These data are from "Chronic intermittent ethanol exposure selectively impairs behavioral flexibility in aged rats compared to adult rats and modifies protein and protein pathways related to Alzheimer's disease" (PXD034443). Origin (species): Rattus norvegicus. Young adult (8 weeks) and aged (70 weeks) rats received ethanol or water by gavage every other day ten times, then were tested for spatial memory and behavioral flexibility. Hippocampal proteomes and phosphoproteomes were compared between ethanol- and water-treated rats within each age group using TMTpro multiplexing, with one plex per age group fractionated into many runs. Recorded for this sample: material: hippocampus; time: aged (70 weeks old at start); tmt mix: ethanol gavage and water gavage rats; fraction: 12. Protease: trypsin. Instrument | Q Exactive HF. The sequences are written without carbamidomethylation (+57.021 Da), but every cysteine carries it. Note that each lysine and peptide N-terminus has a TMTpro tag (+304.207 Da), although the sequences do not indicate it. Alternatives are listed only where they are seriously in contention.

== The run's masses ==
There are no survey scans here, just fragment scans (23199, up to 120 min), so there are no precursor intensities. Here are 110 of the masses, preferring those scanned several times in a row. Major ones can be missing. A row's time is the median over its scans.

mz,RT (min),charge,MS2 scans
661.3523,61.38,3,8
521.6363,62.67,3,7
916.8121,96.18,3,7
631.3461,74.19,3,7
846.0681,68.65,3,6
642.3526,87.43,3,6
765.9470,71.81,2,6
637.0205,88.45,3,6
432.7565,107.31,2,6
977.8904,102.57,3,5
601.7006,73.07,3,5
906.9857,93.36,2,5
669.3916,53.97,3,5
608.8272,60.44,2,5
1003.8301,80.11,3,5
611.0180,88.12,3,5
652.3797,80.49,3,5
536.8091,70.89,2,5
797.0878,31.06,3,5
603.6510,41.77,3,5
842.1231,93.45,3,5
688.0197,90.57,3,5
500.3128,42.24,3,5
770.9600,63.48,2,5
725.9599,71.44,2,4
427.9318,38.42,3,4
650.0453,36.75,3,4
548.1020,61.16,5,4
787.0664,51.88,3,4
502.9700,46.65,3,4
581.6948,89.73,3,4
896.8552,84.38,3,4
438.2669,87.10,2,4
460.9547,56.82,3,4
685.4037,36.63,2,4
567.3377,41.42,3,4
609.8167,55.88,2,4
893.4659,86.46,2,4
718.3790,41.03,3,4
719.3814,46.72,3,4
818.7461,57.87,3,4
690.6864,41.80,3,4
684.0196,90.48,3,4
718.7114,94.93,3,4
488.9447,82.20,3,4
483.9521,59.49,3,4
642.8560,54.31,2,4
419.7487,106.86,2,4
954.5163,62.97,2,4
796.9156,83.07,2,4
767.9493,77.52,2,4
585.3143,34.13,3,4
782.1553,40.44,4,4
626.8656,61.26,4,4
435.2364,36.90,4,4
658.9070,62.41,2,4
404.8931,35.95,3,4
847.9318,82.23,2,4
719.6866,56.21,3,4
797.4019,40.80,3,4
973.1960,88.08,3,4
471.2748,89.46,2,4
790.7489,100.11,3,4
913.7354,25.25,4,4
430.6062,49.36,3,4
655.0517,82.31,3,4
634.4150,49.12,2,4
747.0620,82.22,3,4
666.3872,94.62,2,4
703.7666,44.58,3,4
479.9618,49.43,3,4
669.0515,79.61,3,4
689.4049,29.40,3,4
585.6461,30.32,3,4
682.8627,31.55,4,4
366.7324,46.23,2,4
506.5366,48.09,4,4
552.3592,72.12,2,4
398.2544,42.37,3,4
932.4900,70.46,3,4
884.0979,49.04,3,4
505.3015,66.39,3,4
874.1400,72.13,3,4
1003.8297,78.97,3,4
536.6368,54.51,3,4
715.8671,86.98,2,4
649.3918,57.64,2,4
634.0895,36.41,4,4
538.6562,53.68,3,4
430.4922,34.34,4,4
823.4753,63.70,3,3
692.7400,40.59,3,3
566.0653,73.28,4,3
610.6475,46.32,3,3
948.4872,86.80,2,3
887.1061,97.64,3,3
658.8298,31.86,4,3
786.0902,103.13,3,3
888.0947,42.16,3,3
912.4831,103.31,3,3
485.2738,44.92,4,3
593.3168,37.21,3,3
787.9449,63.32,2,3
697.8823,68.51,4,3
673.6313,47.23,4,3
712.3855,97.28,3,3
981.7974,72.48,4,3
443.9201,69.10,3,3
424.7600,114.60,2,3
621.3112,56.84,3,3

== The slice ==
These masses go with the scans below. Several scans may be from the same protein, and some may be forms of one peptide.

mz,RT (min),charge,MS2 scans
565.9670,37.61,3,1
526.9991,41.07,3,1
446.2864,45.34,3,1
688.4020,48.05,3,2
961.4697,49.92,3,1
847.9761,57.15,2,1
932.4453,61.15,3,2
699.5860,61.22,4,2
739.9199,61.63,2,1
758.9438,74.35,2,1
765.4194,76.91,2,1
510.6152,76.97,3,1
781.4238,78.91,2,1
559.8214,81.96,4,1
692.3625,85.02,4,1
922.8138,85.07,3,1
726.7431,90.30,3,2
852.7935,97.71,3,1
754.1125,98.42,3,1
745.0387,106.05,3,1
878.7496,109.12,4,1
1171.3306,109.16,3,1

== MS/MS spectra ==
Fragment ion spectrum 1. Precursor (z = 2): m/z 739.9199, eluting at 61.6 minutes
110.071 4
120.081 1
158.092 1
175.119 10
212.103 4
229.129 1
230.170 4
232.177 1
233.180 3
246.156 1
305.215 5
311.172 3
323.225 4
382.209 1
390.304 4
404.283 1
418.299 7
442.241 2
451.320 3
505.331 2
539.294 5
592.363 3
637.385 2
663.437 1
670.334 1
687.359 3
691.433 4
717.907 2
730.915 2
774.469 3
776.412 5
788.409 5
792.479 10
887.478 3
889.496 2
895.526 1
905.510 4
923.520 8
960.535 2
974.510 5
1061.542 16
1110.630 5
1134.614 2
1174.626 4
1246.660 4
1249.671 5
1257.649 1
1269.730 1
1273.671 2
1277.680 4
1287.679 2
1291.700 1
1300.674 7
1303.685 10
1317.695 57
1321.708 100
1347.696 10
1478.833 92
Best match: LSSVTMPNVAR
Estimated probability: 0.99
From: Teneurin transmembrane protein 4 (Tenm4, A0ABK0LJN5)
Assigned peaks:
  175.119 y1
  246.156 y2
  687.359 y6
  788.409 y7
  887.478 y8
  974.510 y9
  1061.542 y10
  418.299 b1
  505.331 b2
  592.363 b3
  691.433 b4
  792.479 b5
  923.520 b6
  1134.614 b8
  158.092 y1-17
  229.129 y2-17
  442.241 y4-17
  539.294 y5-17
  670.334 y6-17
  774.469 b5-18
  905.510 b6-18
  390.304 a1
  663.437 a4
  895.526 a6
  730.915 prec-18(2+)
  1478.833 prec
  311.172 internal PNV
  382.209 internal PNVA
  305.215 whole tag

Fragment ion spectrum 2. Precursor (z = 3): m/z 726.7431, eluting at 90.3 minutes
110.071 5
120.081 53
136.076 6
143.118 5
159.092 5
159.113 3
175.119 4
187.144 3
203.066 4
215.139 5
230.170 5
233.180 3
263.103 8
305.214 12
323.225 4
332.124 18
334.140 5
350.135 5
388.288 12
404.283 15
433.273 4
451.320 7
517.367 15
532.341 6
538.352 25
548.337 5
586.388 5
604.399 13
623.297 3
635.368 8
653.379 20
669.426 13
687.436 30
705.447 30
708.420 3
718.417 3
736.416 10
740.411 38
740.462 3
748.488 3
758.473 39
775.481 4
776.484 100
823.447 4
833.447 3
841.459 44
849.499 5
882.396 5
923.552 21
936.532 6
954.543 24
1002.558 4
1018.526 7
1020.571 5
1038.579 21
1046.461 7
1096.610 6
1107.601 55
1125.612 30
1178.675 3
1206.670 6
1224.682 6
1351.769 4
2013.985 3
Best match: VLSTAFDSVLTSDKS
Estimated probability: 0.99
From: Integrin beta-1-binding protein 1 (Itgb1bp1, A0A8I6GLU4)
Assigned peaks:
  538.352 y2
  653.379 y3
  740.411 y4
  841.459 y5
  954.543 y6
  404.283 b1
  517.367 b2
  604.399 b3
  705.447 b4
  776.484 b5
  923.552 b6
  1038.579 b7
  1125.612 b8
  1224.682 b9
  635.368 y3-18
  823.447 y5-18
  936.532 y6-18
  586.388 b3-18
  687.436 b4-18
  758.473 b5-18
  1020.571 b7-18
  1107.601 b8-18
  1206.670 b9-18
  748.488 a5
  187.144 internal LT-28
  203.066 internal DS
  215.139 internal LT
  263.103 internal FD
  332.124 internal FDS-18
  334.140 internal AFD
  350.135 internal FDS
  548.337 internal DK
  736.416 internal TSDK
  120.081 immonium F
  305.214 whole tag
Looks chimeric with: QVWDNALYCVMGPYR (3+, m/z 726.03): y1 175.119, b2 532.341, y5 623.297, b3 718.417, b4 833.447, y7 882.396, b6 1018.526

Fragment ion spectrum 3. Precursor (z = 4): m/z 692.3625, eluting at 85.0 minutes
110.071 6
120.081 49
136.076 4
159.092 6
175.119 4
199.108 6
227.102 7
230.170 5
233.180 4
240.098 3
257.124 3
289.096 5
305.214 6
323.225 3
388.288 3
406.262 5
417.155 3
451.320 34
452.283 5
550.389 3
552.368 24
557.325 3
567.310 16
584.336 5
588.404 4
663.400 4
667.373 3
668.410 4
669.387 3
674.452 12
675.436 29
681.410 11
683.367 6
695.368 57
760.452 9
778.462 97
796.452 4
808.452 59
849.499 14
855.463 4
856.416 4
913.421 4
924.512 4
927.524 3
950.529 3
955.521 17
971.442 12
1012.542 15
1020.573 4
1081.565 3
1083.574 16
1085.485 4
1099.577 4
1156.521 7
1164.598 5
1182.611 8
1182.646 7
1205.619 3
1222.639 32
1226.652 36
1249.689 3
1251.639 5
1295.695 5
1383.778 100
Best match: FDQLFGSTITSCQQAPETK
Estimated probability: 0.99
From: Teneurin transmembrane protein 4 (Tenm4, A0ABK0LJN5)
Assigned peaks:
  451.320 y1
  552.368 y2
  681.410 y3
  778.462 y4
  849.499 y5
  452.283 b1
  567.310 b2
  695.368 b3
  808.452 b4
  955.521 b5
  1012.542 b6
  1099.577 b7
  663.400 y3-18
  760.452 y4-18
  1081.565 b7-18
  1182.611 b8-18
  1295.695 b9-18
  667.373 a3
  927.524 a5
  199.108 internal PE-28
  227.102 internal PE
  257.124 internal QQ
  289.096 internal CQ
  417.155 internal CQQ
  120.081 immonium F
  305.214 whole tag

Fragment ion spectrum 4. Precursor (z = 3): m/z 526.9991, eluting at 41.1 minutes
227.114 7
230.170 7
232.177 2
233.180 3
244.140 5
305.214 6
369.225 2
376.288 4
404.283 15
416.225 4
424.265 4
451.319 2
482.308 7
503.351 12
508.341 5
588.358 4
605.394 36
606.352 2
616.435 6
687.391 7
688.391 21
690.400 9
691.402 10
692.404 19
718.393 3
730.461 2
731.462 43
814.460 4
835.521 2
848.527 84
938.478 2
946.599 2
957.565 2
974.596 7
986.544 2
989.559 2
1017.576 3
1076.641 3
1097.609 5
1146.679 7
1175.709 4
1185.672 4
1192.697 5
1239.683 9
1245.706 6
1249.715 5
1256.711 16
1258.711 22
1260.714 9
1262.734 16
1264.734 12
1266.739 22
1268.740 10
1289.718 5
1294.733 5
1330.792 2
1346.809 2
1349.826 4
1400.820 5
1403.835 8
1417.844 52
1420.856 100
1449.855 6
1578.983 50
Best match: VVLDSRPGK
Estimated probability: 0.99
From: Prostaglandin reductase 2 (Ptgr2, Q5BK81)
Assigned peaks:
  451.319 y1
  508.341 y2
  605.394 y3
  848.527 y5
  1076.641 y7
  1175.709 y8
  588.358 y8(2+)
  404.283 b1
  503.351 b2
  616.435 b3
  731.462 b4
  974.596 b6
  957.565 b6-17
  376.288 a1
  946.599 a6
  1578.983 prec
  305.214 whole tag

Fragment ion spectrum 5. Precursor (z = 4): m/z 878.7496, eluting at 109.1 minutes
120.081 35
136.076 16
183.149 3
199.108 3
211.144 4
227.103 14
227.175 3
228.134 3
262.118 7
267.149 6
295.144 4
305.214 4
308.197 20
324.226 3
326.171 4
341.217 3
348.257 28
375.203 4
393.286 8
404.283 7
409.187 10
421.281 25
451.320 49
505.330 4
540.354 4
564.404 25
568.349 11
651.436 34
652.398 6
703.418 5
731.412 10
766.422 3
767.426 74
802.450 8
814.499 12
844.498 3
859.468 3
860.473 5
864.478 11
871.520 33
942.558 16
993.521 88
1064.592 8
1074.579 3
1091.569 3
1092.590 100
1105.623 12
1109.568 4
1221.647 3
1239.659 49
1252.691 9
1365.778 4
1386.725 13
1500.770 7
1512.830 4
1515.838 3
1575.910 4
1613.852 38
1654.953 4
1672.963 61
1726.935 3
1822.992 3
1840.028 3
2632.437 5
Best match: VTFDPEVFFNILLPPIIFYAGYSLK
Estimated probability: 0.99
From: Sodium/hydrogen exchanger 6 (Slc9a6, D3ZJ86)
Assigned peaks:
  451.320 y1
  564.404 y2
  651.436 y3
  814.499 y4
  871.520 y5
  942.558 y6
  1105.623 y7
  1252.691 y8
  1365.778 y9
  1575.910 y11
  1672.963 y12
  404.283 b1
  505.330 b2
  652.398 b3
  767.426 b4
  864.478 b5
  993.521 b6
  1092.590 b7
  1239.659 b8
  1386.725 b9
  1500.770 b10
  1613.852 b11
  1726.935 b12
  1840.028 b13
  731.412 y10-17(2+)
  1654.953 y12-18
  1074.579 b7-18
  1221.647 b8-18
  1822.992 b13-17
  1064.592 a7
  183.149 internal LP-28
  199.108 internal PE-28
  211.144 internal LP
  227.103 internal PE
  227.175 internal IL
  228.134 internal NI
  262.118 internal FN
  267.149 internal FF-28
  295.144 internal FF
  308.197 internal LPP
  324.226 internal LLP
  326.171 internal PEV
  341.217 internal NIL
  375.203 internal FNI
  409.187 internal FFN
  421.281 internal LLPP
  568.349 internal PPIIF
  120.081 immonium F
  136.076 immonium Y
  305.214 whole tag

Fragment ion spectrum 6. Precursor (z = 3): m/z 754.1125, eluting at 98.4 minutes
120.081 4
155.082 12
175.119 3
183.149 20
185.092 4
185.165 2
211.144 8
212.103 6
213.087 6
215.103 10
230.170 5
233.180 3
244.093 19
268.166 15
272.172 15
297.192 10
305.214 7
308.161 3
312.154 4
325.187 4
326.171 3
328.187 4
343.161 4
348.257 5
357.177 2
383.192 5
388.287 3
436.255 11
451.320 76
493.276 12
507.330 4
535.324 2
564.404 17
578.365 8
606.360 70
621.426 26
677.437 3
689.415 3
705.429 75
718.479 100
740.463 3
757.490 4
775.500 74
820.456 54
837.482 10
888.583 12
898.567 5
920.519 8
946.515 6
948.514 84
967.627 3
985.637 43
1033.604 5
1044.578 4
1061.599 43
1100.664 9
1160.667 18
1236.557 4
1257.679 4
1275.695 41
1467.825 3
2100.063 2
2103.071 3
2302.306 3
Best match: MGLVDQLVDPLGPGIK
Estimated probability: 0.99
From: Trifunctional enzyme subunit alpha, mitochondrial (Hadha, Q64428)
Assigned peaks:
  451.320 y1
  564.404 y2
  621.426 y3
  718.479 y4
  775.500 y5
  888.583 y6
  985.637 y7
  1100.664 y8
  436.255 b1
  493.276 b2
  606.360 b3
  705.429 b4
  820.456 b5
  948.514 b6
  1061.599 b7
  1160.667 b8
  1275.695 b9
  1044.578 b7-17
  1257.679 b9-18
  1467.825 b11-18
  578.365 a3
  677.437 a4
  920.519 a6
  1033.604 a7
  155.082 internal GP
  183.149 internal PL-28
  185.092 internal DP-28
  211.144 internal PL
  212.103 internal GPG
  213.087 internal DP
  215.103 internal VD
  244.093 internal DQ
  268.166 internal PLG
  312.154 internal VDP
  325.187 internal LGPG
  326.171 internal DPL
  328.187 internal LVD
  343.161 internal VDQ
  357.177 internal DQL
  383.192 internal DPLG
  535.324 internal PLGPGI
  305.214 whole tag

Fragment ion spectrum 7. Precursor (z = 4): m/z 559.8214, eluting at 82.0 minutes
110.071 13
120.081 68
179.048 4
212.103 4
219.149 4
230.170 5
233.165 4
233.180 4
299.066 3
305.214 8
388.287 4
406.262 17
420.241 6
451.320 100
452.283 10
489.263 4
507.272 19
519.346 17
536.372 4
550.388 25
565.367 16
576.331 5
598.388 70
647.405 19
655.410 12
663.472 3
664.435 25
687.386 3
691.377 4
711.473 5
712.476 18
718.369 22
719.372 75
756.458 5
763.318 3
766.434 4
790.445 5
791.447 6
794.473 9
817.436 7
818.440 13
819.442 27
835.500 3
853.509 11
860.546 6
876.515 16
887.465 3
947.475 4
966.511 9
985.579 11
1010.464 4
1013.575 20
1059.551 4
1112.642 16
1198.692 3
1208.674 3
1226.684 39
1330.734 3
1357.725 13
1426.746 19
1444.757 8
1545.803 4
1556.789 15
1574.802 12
Best match: FLVPDHVNMSELVK
Estimated probability: 0.99
From: Microtubule-associated protein 1 light chain 3 alpha (Map1lc3a, Q6XVN8)
Assigned peaks:
  451.320 y1
  550.388 y2
  663.472 y3
  452.283 b1
  565.367 b2
  664.435 b3
  876.515 b5
  1013.575 b6
  1112.642 b7
  1226.684 b8
  1357.725 b9
  1444.757 b10
  1208.674 b8-18
  1426.746 b10-18
  985.579 a6
  1198.692 a8
  110.071 immonium H
  120.081 immonium F
  305.214 whole tag

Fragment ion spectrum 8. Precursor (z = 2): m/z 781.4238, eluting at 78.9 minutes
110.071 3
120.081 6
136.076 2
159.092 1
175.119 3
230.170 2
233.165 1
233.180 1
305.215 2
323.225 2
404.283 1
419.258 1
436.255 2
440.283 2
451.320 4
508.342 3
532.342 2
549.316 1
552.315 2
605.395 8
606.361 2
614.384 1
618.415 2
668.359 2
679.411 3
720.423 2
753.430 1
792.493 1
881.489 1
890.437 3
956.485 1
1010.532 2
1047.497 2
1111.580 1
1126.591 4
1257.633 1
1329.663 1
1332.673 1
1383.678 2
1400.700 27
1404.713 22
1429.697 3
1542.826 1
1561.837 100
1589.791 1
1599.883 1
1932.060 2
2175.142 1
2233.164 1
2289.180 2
Best match: MGIFQETLYR
Estimated probability: 0.90
From: Solute carrier family 35 member B4 (Slc35b4, A6IEL0)
Assigned peaks:
  175.119 y1
  552.315 y4
  956.485 y7
  1126.591 y9
  436.255 b1
  606.361 b3
  753.430 b4
  881.489 b5
  1010.532 b6
  1111.580 b7
  1561.837 prec
  120.081 immonium F
  136.076 immonium Y
  305.215 whole tag

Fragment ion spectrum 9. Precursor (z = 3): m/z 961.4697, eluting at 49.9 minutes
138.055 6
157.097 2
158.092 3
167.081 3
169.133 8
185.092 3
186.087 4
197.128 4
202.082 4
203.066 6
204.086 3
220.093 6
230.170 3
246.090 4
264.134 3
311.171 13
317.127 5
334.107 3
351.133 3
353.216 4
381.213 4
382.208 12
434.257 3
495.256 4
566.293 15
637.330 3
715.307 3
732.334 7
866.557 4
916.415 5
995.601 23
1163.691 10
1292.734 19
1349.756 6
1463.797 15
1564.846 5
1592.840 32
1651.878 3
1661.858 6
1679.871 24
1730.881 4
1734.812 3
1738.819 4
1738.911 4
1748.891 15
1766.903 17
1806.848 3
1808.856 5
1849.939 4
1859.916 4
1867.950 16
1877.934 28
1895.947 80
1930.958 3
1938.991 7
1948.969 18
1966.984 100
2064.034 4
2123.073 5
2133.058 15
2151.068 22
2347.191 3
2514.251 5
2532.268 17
Best match: EKEPAEGNESSEAPSPVNAMNS
Estimated probability: 0.99
From: Neuronal cell adhesion molecule (Nrcam, P97686)
Assigned peaks:
  220.093 y2
  351.133 y3
  732.334 y7
  916.415 y9
  434.257 b1
  866.557 b2
  995.601 b3
  1163.691 b5
  1292.734 b6
  1349.756 b7
  1463.797 b8
  1592.840 b9
  1679.871 b10
  1766.903 b11
  1895.947 b12
  1966.984 b13
  2064.034 b14
  2151.068 b15
  2347.191 b17
  2532.268 b19
  202.082 y2-18
  203.066 y2-17
  334.107 y3-17
  715.307 y7-17
  1661.858 b10-18
  1748.891 b11-18
  1877.934 b12-18
  1948.969 b13-18
  2133.058 b15-18
  2514.251 b19-18
  1564.846 a9
  1651.878 a10
  1738.911 a11
  1867.950 a12
  1938.991 a13
  2123.073 a15
  157.097 internal PS-28
  158.092 internal NA-28
  167.081 internal PS-18
  169.133 internal PV-28
  185.092 internal PS
  186.087 internal NA
  197.128 internal PV
  246.090 internal MN
  311.171 internal PVN
  317.127 internal NAM
  381.213 internal PSPV
  382.208 internal PVNA
  495.256 internal PSPVN
  566.293 internal PSPVNA

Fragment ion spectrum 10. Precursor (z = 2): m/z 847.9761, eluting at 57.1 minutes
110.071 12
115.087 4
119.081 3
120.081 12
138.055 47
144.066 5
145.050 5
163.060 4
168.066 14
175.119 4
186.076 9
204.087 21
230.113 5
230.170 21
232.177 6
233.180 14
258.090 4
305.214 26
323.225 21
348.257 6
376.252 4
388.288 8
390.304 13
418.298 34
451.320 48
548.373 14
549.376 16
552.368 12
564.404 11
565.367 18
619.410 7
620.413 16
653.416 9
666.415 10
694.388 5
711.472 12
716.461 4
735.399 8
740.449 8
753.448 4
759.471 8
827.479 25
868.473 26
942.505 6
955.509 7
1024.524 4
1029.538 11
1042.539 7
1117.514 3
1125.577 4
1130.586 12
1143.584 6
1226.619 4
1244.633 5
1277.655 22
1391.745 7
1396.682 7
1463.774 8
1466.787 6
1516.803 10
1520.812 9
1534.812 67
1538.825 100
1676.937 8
Best match: LFTSDSSTTK
Estimated probability: 0.99
From: Cell division cycle protein 27 homolog (Cdc27, Q4V8A2)
Assigned peaks:
  451.320 y1
  552.368 y2
  653.416 y3
  740.449 y4
  827.479 y5
  942.505 y6
  1029.538 y7
  1130.586 y8
  1277.655 y9
  418.298 b1
  565.367 b2
  666.415 b3
  753.448 b4
  868.473 b5
  955.509 b6
  1042.539 b7
  1143.584 b8
  1244.633 b9
  1024.524 b7-18
  1125.577 b8-18
  1226.619 b9-18
  390.304 a1
  120.081 immonium F
  305.214 whole tag

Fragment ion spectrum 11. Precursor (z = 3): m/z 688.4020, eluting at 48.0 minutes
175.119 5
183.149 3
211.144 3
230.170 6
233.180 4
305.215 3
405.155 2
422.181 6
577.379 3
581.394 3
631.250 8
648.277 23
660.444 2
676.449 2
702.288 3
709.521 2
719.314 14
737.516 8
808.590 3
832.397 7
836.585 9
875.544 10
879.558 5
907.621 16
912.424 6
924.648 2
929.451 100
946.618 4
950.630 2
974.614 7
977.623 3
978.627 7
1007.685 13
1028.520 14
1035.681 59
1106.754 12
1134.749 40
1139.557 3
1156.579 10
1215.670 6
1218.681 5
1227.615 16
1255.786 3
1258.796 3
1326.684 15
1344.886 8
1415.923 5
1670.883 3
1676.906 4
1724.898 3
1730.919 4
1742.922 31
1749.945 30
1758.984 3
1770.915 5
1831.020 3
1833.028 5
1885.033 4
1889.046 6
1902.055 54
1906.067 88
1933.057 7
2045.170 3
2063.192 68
Best match: KVAQVPLAPECSR
Estimated probability: 0.99
From: Glypican-1 (Gpc1, P35053)
Assigned peaks:
  175.119 y1
  422.181 y3
  648.277 y5
  719.314 y6
  832.397 y7
  929.451 y8
  1028.520 y9
  1156.579 y10
  1227.615 y11
  1326.684 y12
  737.516 b1
  836.585 b2
  907.621 b3
  1035.681 b4
  1134.749 b5
  1344.886 b7
  1415.923 b8
  405.155 y3-17
  631.250 y5-17
  702.288 y6-17
  912.424 y8-17
  1139.557 y10-17
  709.521 a1
  808.590 a2
  1007.685 a4
  1106.754 a5
  2063.192 prec
  183.149 internal PL-28
  211.144 internal PL
  305.215 whole tag

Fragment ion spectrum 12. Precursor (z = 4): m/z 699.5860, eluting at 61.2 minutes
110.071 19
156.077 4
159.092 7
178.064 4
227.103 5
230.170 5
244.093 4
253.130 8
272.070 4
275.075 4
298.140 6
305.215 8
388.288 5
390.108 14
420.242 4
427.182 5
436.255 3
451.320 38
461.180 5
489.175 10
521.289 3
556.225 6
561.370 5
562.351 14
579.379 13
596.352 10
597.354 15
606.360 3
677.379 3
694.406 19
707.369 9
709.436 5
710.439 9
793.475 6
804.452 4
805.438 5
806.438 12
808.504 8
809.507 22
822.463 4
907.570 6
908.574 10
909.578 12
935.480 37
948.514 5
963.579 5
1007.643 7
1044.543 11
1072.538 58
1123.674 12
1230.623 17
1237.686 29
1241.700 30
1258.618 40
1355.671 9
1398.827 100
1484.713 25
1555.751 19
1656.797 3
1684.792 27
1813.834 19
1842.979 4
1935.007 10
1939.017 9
Best match: DTWVEHWPEAEECQDQK
Estimated probability: 0.99
From: a variant or close relative of Complement C3 (C3, P01026)
Assigned peaks:
  451.320 y1
  579.379 y2
  694.406 y3
  822.463 y4
  420.242 b1
  521.289 b2
  707.369 b3
  806.438 b4
  935.480 b5
  1072.538 b6
  1258.618 b7
  1355.671 b8
  1484.713 b9
  1555.751 b10
  1684.792 b11
  1813.834 b12
  561.370 y2-18
  562.351 y2-17
  677.379 y3-17
  804.452 y4-18
  805.438 y4-17
  1044.543 a6
  1230.623 a7
  1656.797 a11
  227.103 internal PE
  244.093 internal QD
  298.140 internal PEA
  427.182 internal PEAE
  556.225 internal PEAEE
  110.071 immonium H
  159.092 immonium W
  305.215 whole tag

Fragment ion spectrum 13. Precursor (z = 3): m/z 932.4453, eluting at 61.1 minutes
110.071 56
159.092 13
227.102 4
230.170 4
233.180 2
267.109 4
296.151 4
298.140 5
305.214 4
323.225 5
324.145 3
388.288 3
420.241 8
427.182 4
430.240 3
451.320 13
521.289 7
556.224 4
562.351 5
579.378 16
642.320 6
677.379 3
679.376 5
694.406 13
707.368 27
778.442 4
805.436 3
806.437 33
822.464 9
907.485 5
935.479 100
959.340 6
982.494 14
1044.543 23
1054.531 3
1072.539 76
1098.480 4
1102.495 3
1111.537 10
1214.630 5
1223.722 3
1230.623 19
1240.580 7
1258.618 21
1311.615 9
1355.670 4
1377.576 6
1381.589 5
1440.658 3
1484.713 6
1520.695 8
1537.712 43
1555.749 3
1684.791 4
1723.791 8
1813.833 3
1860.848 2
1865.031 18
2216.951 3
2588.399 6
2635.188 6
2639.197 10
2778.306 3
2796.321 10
Same neutral mass as scan 12, at another charge and at about the same time. Recurring here: scan 12's b9, b10, b11, b12, y1, y2, y3 and y4.
Best match: DTWVEHWPEAEECQDQK
Estimated probability: 0.99
From: a variant or close relative of Complement C3 (C3, P01026)
Assigned peaks:
  451.320 y1
  579.378 y2
  694.406 y3
  822.464 y4
  982.494 y5
  1111.537 y6
  1240.580 y7
  1311.615 y8
  1440.658 y9
  1537.712 y10
  1723.791 y11
  1860.848 y12
  420.241 b1
  521.289 b2
  707.368 b3
  806.437 b4
  935.479 b5
  1072.539 b6
  1258.618 b7
  1355.670 b8
  1484.713 b9
  1555.749 b10
  1684.791 b11
  1813.833 b12
  2216.951 b15
  562.351 y2-17
  677.379 y3-17
  805.436 y4-17
  1520.695 y10-17
  1054.531 b6-18
  679.376 a3
  778.442 a4
  907.485 a5
  1044.543 a6
  1230.623 a7
  227.102 internal PE
  267.109 internal EH
  296.151 internal HW-28
  298.140 internal PEA
  324.145 internal HW
  427.182 internal PEAE
  556.224 internal PEAEE
  110.071 immonium H
  159.092 immonium W
  305.214 whole tag

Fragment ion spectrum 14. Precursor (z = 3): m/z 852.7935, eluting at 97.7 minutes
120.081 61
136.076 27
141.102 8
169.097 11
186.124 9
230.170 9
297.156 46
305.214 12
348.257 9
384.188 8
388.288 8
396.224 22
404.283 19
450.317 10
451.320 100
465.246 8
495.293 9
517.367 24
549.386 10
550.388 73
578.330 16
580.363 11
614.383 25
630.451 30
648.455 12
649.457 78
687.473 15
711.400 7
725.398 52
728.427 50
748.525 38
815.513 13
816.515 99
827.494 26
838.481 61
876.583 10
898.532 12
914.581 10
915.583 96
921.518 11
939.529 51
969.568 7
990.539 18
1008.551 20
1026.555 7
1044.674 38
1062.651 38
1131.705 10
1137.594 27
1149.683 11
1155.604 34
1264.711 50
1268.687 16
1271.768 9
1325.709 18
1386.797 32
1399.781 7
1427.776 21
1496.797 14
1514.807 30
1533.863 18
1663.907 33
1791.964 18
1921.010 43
Best match: CLFLTSELGFDAAVNYK
Estimated probability: 0.99
From: Prostaglandin reductase 2 (Ptgr2, Q5BK81)
Assigned peaks:
  451.320 y1
  614.383 y2
  728.427 y3
  827.494 y4
  898.532 y5
  969.568 y6
  465.246 b1
  578.330 b2
  725.398 b3
  838.481 b4
  939.529 b5
  1026.555 b6
  1155.604 b7
  1268.687 b8
  1325.709 b9
  711.400 y3-17
  921.518 b5-18
  1008.551 b6-18
  1137.594 b7-18
  120.081 immonium F
  136.076 immonium Y
  305.214 whole tag

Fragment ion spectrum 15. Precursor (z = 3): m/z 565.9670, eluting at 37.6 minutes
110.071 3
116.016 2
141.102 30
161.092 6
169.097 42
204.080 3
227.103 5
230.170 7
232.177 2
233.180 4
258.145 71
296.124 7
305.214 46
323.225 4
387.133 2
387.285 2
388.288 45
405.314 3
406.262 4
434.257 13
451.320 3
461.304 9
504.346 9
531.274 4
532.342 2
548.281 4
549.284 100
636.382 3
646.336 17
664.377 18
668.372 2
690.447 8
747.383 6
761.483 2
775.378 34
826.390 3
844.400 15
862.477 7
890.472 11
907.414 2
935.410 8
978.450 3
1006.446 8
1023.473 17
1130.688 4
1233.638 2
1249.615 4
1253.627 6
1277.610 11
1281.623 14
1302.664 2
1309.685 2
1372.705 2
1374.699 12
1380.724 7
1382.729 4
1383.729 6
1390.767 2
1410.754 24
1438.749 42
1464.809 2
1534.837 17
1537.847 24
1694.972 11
Best match: EDPECAKPAA
Estimated probability: 0.99
From: Complement C3 (C3, P01026)
Assigned peaks:
  161.092 y2
  258.145 y3
  690.447 y4
  761.483 y5
  434.257 b1
  549.284 b2
  646.336 b3
  775.378 b4
  935.410 b5
  1006.446 b6
  1438.749 b7
  531.274 b2-18
  406.262 a1
  747.383 a4
  907.414 a5
  978.450 a6
  1410.754 a7
  387.133 internal PEC
  664.377 internal CAK
  890.472 internal PECAK
  305.214 whole tag

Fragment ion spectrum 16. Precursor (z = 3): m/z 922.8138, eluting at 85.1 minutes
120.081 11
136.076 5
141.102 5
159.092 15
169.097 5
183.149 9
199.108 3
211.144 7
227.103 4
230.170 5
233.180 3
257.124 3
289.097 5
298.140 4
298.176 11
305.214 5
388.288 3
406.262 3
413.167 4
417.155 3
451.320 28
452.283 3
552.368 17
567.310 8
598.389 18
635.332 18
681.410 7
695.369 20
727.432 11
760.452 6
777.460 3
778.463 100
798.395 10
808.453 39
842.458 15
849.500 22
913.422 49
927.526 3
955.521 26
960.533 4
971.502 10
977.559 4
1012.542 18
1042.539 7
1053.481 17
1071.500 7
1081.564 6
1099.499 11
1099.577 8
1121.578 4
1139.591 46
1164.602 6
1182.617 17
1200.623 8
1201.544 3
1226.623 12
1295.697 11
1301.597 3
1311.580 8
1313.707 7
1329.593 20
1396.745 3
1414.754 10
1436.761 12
Same neutral mass as scan 3, in a different charge state and at about the same time. Shared peaks include scan 3's b5, b6, b7, y1, y2, y3, y4 and y5.
Best match: FDQLFGSTITSCQQAPETK
Estimated probability: 0.99
From: Teneurin transmembrane protein 4 (Tenm4, A0ABK0LJN5)
Assigned peaks:
  451.320 y1
  552.368 y2
  681.410 y3
  778.463 y4
  849.500 y5
  977.559 y6
  452.283 b1
  567.310 b2
  695.369 b3
  808.453 b4
  955.521 b5
  1012.542 b6
  1099.577 b7
  1200.623 b8
  1313.707 b9
  1414.754 b10
  760.452 y4-18
  960.533 y6-17
  1081.564 b7-18
  1182.617 b8-18
  1295.697 b9-18
  1396.745 b10-18
  927.526 a5
  141.102 internal AP-28
  169.097 internal AP
  199.108 internal PE-28
  227.103 internal PE
  257.124 internal QQ
  289.097 internal CQ
  298.140 internal APE
  417.155 internal CQQ
  120.081 immonium F
  305.214 whole tag
Looks chimeric with: TNDYDWTEPLSPAEDEFK (3+, m/z 922.45): y2 598.389, b3 635.332, y3 727.432, b4 798.395, y4 842.458, b5 913.422, y5 971.502, y6 1042.539, b6 1099.499, y7 1139.591, y8 1226.623, b8 1329.593, y10 1436.761

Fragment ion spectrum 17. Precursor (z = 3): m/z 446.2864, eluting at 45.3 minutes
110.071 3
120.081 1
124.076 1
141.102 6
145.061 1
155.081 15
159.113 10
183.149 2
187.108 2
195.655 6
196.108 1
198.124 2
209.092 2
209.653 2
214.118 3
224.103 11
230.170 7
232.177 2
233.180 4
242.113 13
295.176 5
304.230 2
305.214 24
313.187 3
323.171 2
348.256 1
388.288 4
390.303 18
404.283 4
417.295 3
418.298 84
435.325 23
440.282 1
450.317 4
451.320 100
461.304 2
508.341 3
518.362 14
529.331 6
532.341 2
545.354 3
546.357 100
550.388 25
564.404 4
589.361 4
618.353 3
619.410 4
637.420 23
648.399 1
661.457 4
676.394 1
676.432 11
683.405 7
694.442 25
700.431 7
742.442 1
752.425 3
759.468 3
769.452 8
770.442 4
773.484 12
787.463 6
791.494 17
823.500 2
Best match: LQPGSVK
Estimated probability: 0.50
Competing matches: IQPGSVK 0.50
From: Complement C3 (C3, P01026) (or a close relative)
Assigned peaks for the leading candidate:
  451.320 y1
  550.388 y2
  637.420 y3
  694.442 y4
  791.494 y5
  418.298 b1
  546.357 b2
  700.431 b4
  787.463 b5
  619.410 y3-18
  676.432 y4-18
  773.484 y5-18
  529.331 b2-17
  683.405 b4-17
  769.452 b5-18
  770.442 b5-17
  390.303 a1
  518.362 a2
  759.468 a5
  440.282 prec-18(3+)
  145.061 internal GS
  155.081 internal PG
  159.113 internal SV-28
  187.108 internal SV
  224.103 internal PGS-18
  242.113 internal PGS
  305.214 whole tag

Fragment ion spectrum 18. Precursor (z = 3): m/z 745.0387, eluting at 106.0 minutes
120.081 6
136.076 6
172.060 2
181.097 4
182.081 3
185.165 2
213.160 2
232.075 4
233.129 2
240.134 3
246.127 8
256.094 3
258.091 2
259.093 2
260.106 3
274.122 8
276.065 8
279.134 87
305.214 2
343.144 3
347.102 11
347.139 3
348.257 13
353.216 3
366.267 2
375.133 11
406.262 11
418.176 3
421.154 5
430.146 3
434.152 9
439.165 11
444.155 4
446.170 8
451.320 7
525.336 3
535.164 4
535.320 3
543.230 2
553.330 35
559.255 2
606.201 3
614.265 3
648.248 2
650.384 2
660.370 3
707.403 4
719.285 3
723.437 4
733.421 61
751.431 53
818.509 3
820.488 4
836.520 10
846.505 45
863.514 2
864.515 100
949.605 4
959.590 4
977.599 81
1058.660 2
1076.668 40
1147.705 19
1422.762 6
Best match: TFPTLLVACDVCLCPY
Estimated probability: 0.99
From: Delta-aminolevulinic acid dehydratase (Alad, P06214)
Assigned peaks:
  182.081 y1
  279.134 y2
  439.165 y3
  406.262 b1
  553.330 b2
  650.384 b3
  751.431 b4
  864.515 b5
  977.599 b6
  1076.668 b7
  1147.705 b8
  1422.762 b10
  421.154 y3-18
  535.320 b2-18
  733.421 b4-18
  846.505 b5-18
  959.590 b6-18
  1058.660 b7-18
  525.336 a2
  723.437 a4
  836.520 a5
  949.605 a6
  185.165 internal LV-28
  213.160 internal LV
  232.075 internal AC
  246.127 internal CL-28
  258.091 internal CP
  260.106 internal VC
  274.122 internal CL
  276.065 internal CD
  347.102 internal ACD
  375.133 internal CDV
  434.152 internal CLC
  446.170 internal VACD
  535.164 internal CDVC
  120.081 immonium F
  136.076 immonium Y
  305.214 whole tag

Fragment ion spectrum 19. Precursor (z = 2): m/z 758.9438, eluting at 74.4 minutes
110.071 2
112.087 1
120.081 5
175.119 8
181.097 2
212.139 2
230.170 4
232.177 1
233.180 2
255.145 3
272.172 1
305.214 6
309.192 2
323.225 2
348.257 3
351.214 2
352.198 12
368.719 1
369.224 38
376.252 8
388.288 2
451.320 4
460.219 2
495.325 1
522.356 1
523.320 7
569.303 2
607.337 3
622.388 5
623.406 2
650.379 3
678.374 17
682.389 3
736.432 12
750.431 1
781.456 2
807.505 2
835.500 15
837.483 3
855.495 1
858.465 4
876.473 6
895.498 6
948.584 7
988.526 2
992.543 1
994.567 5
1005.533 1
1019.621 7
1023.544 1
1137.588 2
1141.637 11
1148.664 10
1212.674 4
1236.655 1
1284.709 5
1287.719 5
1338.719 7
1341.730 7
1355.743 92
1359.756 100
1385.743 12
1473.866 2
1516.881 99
Best match: AFVNVLAEPPR
Estimated probability: 0.99
From: Neuronal cell adhesion molecule (Nrcam, P97686)
Assigned peaks:
  175.119 y1
  272.172 y2
  369.224 y3
  569.303 y5
  682.389 y6
  781.456 y7
  895.498 y8
  994.567 y9
  1141.637 y10
  376.252 b1
  523.320 b2
  622.388 b3
  736.432 b4
  835.500 b5
  948.584 b6
  1019.621 b7
  1148.664 b8
  255.145 y2-17
  351.214 y3-18
  352.198 y3-17
  348.257 a1
  495.325 a2
  807.505 a5
  750.431 prec-17(2+)
  1516.881 prec
  112.087 immonium R-17
  120.081 immonium F
  305.214 whole tag

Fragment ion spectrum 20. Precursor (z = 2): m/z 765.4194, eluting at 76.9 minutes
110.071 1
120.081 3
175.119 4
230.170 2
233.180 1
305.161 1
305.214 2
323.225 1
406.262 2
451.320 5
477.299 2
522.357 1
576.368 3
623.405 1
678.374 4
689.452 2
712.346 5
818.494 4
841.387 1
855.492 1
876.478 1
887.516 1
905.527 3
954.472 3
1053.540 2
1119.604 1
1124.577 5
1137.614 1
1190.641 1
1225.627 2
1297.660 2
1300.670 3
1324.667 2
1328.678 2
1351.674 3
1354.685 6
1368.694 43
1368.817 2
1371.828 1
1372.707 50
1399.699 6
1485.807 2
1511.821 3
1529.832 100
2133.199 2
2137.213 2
Best match: TAVLESMTAFR
Estimated probability: 0.99
From: Delta-aminolevulinic acid dehydratase (Alad, P06214)
Assigned peaks:
  175.119 y1
  712.346 y6
  841.387 y7
  954.472 y8
  1053.540 y9
  1124.577 y10
  406.262 b1
  477.299 b2
  576.368 b3
  689.452 b4
  818.494 b5
  905.527 b6
  1137.614 b8
  305.161 y2-17
  887.516 b6-18
  1119.604 b8-18
  1190.641 b9-18
  1529.832 prec
  120.081 immonium F
  305.214 whole tag

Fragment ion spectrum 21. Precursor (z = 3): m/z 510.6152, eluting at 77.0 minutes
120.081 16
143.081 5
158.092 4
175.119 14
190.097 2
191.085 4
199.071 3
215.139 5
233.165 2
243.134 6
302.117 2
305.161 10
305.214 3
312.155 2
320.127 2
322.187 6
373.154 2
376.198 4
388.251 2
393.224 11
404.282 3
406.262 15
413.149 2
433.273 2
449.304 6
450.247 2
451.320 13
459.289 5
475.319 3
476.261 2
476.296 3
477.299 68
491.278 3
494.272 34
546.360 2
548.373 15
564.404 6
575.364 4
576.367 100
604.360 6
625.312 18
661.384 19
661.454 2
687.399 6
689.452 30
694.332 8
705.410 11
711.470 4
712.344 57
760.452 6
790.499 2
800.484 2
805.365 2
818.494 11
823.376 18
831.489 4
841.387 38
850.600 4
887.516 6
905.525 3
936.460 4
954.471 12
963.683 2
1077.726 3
Same neutral mass as scan 20, in a different charge state and at about the same time. Shared peaks include that scan's b3, b4, b5, b6, y1, y6, y7 and y8.
Best match: TAVLESMTAFR
Estimated probability: 0.99
From: Delta-aminolevulinic acid dehydratase (Alad, P06214)
Assigned peaks:
  175.119 y1
  322.187 y2
  393.224 y3
  494.272 y4
  625.312 y5
  712.344 y6
  841.387 y7
  954.471 y8
  406.262 b1
  477.299 b2
  576.367 b3
  689.452 b4
  818.494 b5
  905.525 b6
  158.092 y1-17
  305.161 y2-17
  376.198 y3-17
  476.261 y4-18
  694.332 y6-18
  823.376 y7-18
  936.460 y8-18
  459.289 b2-18
  800.484 b5-18
  887.516 b6-18
  449.304 a2
  548.373 a3
  661.454 a4
  790.499 a5
  215.139 internal LE-28
  243.134 internal LE
  302.117 internal SMT-18
  320.127 internal SMT
  120.081 immonium F
  305.214 whole tag

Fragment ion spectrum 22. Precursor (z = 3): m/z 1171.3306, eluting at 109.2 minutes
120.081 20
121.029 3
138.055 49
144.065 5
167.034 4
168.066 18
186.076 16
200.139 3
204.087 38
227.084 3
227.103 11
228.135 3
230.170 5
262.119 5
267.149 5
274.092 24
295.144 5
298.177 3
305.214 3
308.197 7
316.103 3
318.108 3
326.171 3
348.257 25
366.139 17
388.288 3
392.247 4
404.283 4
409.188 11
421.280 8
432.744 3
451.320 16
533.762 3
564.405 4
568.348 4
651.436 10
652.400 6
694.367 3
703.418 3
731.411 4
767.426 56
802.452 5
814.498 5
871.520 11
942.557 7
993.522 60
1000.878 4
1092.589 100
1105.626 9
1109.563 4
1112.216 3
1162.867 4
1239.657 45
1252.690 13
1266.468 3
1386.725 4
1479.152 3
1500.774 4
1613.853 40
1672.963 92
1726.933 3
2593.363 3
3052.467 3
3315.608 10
Same neutral mass as scan 5, in a different charge state and at about the same time. Recurring here: scan 5's y2, y3, y4, y5, y6, y7, y8 and y12.
Best match: VTFDPEVFFNILLPPIIFYAGYSLK
Estimated probability: 0.99
From: Sodium/hydrogen exchanger 6 (Slc9a6, D3ZJ86)
Assigned peaks:
  451.320 y1
  564.405 y2
  651.436 y3
  814.498 y4
  871.520 y5
  942.557 y6
  1105.626 y7
  1252.690 y8
  1672.963 y12
  404.283 b1
  652.400 b3
  767.426 b4
  993.522 b6
  1092.589 b7
  1239.657 b8
  1386.725 b9
  1500.774 b10
  1613.853 b11
  1726.933 b12
  200.139 internal NI-28
  227.103 internal PE
  228.135 internal NI
  262.119 internal FN
  267.149 internal FF-28
  295.144 internal FF
  308.197 internal LPP
  326.171 internal PEV
  409.188 internal FFN
  421.280 internal LLPP
  568.348 internal PPIIF
  731.411 internal PPIIFY
  120.081 immonium F
  305.214 whole tag

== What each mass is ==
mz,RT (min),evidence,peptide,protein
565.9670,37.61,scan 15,EDPECAKPAA,C3
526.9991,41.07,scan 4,VVLDSRPGK,Ptgr2
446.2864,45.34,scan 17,LQPGSVK (I or L uncertain),C3 (or a close relative)
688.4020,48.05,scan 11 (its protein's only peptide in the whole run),KVAQVPLAPECSR,Gpc1 (rests on one peptide)
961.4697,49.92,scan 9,EKEPAEGNESSEAPSPVNAMNS,Nrcam
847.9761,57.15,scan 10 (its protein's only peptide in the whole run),LFTSDSSTTK,Cdc27 (rests on one peptide)
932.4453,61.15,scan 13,DTWVEHWPEAEECQDQK,a variant or close relative of C3
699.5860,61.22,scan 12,DTWVEHWPEAEECQDQK,a variant or close relative of C3
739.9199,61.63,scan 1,LSSVTMPNVAR,Tenm4
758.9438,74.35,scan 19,AFVNVLAEPPR,Nrcam
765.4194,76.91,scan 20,TAVLESMTAFR,Alad
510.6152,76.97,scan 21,TAVLESMTAFR,Alad
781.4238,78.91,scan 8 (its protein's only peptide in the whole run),MGIFQETLYR,Slc35b4 (rests on one peptide)
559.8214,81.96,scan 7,FLVPDHVNMSELVK,Map1lc3a
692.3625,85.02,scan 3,FDQLFGSTITSCQQAPETK,Tenm4
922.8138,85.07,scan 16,FDQLFGSTITSCQQAPETK,Tenm4
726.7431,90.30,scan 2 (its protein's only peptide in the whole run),VLSTAFDSVLTSDKS,Itgb1bp1 (rests on one peptide)
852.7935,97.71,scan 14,CLFLTSELGFDAAVNYK,Ptgr2
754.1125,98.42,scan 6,MGLVDQLVDPLGPGIK,Hadha
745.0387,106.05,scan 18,TFPTLLVACDVCLCPY,Alad
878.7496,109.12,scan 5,VTFDPEVFFNILLPPIIFYAGYSLK,Slc9a6
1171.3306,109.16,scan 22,VTFDPEVFFNILLPPIIFYAGYSLK,Slc9a6

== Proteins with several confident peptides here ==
- Scans 1, 3 and 16: 2 peptides of Teneurin transmembrane protein 4 (Tenm4, A0ABK0LJN5). These scans cover residues 2048-2058 and 2634-2652 of its 2864 residues.
- Scans 4 and 14: 2 peptides of Prostaglandin reductase 2 (Ptgr2, Q5BK81). These scans cover residues 6-14 and 193-209 of its 351 residues.
- Scans 9 and 19: 2 peptides of Neuronal cell adhesion molecule (Nrcam, P97686). These scans cover residues 445-455 and 1191-1212 of its 1214 residues.
- Scans 12, 13, 15 and 17: 3 peptides of Complement C3 (C3, P01026) or of its close relatives.
- Scans 18, 20 and 21: 2 peptides of Delta-aminolevulinic acid dehydratase (Alad, P06214). These scans cover residues 111-126 and 298-308 of its 330 residues.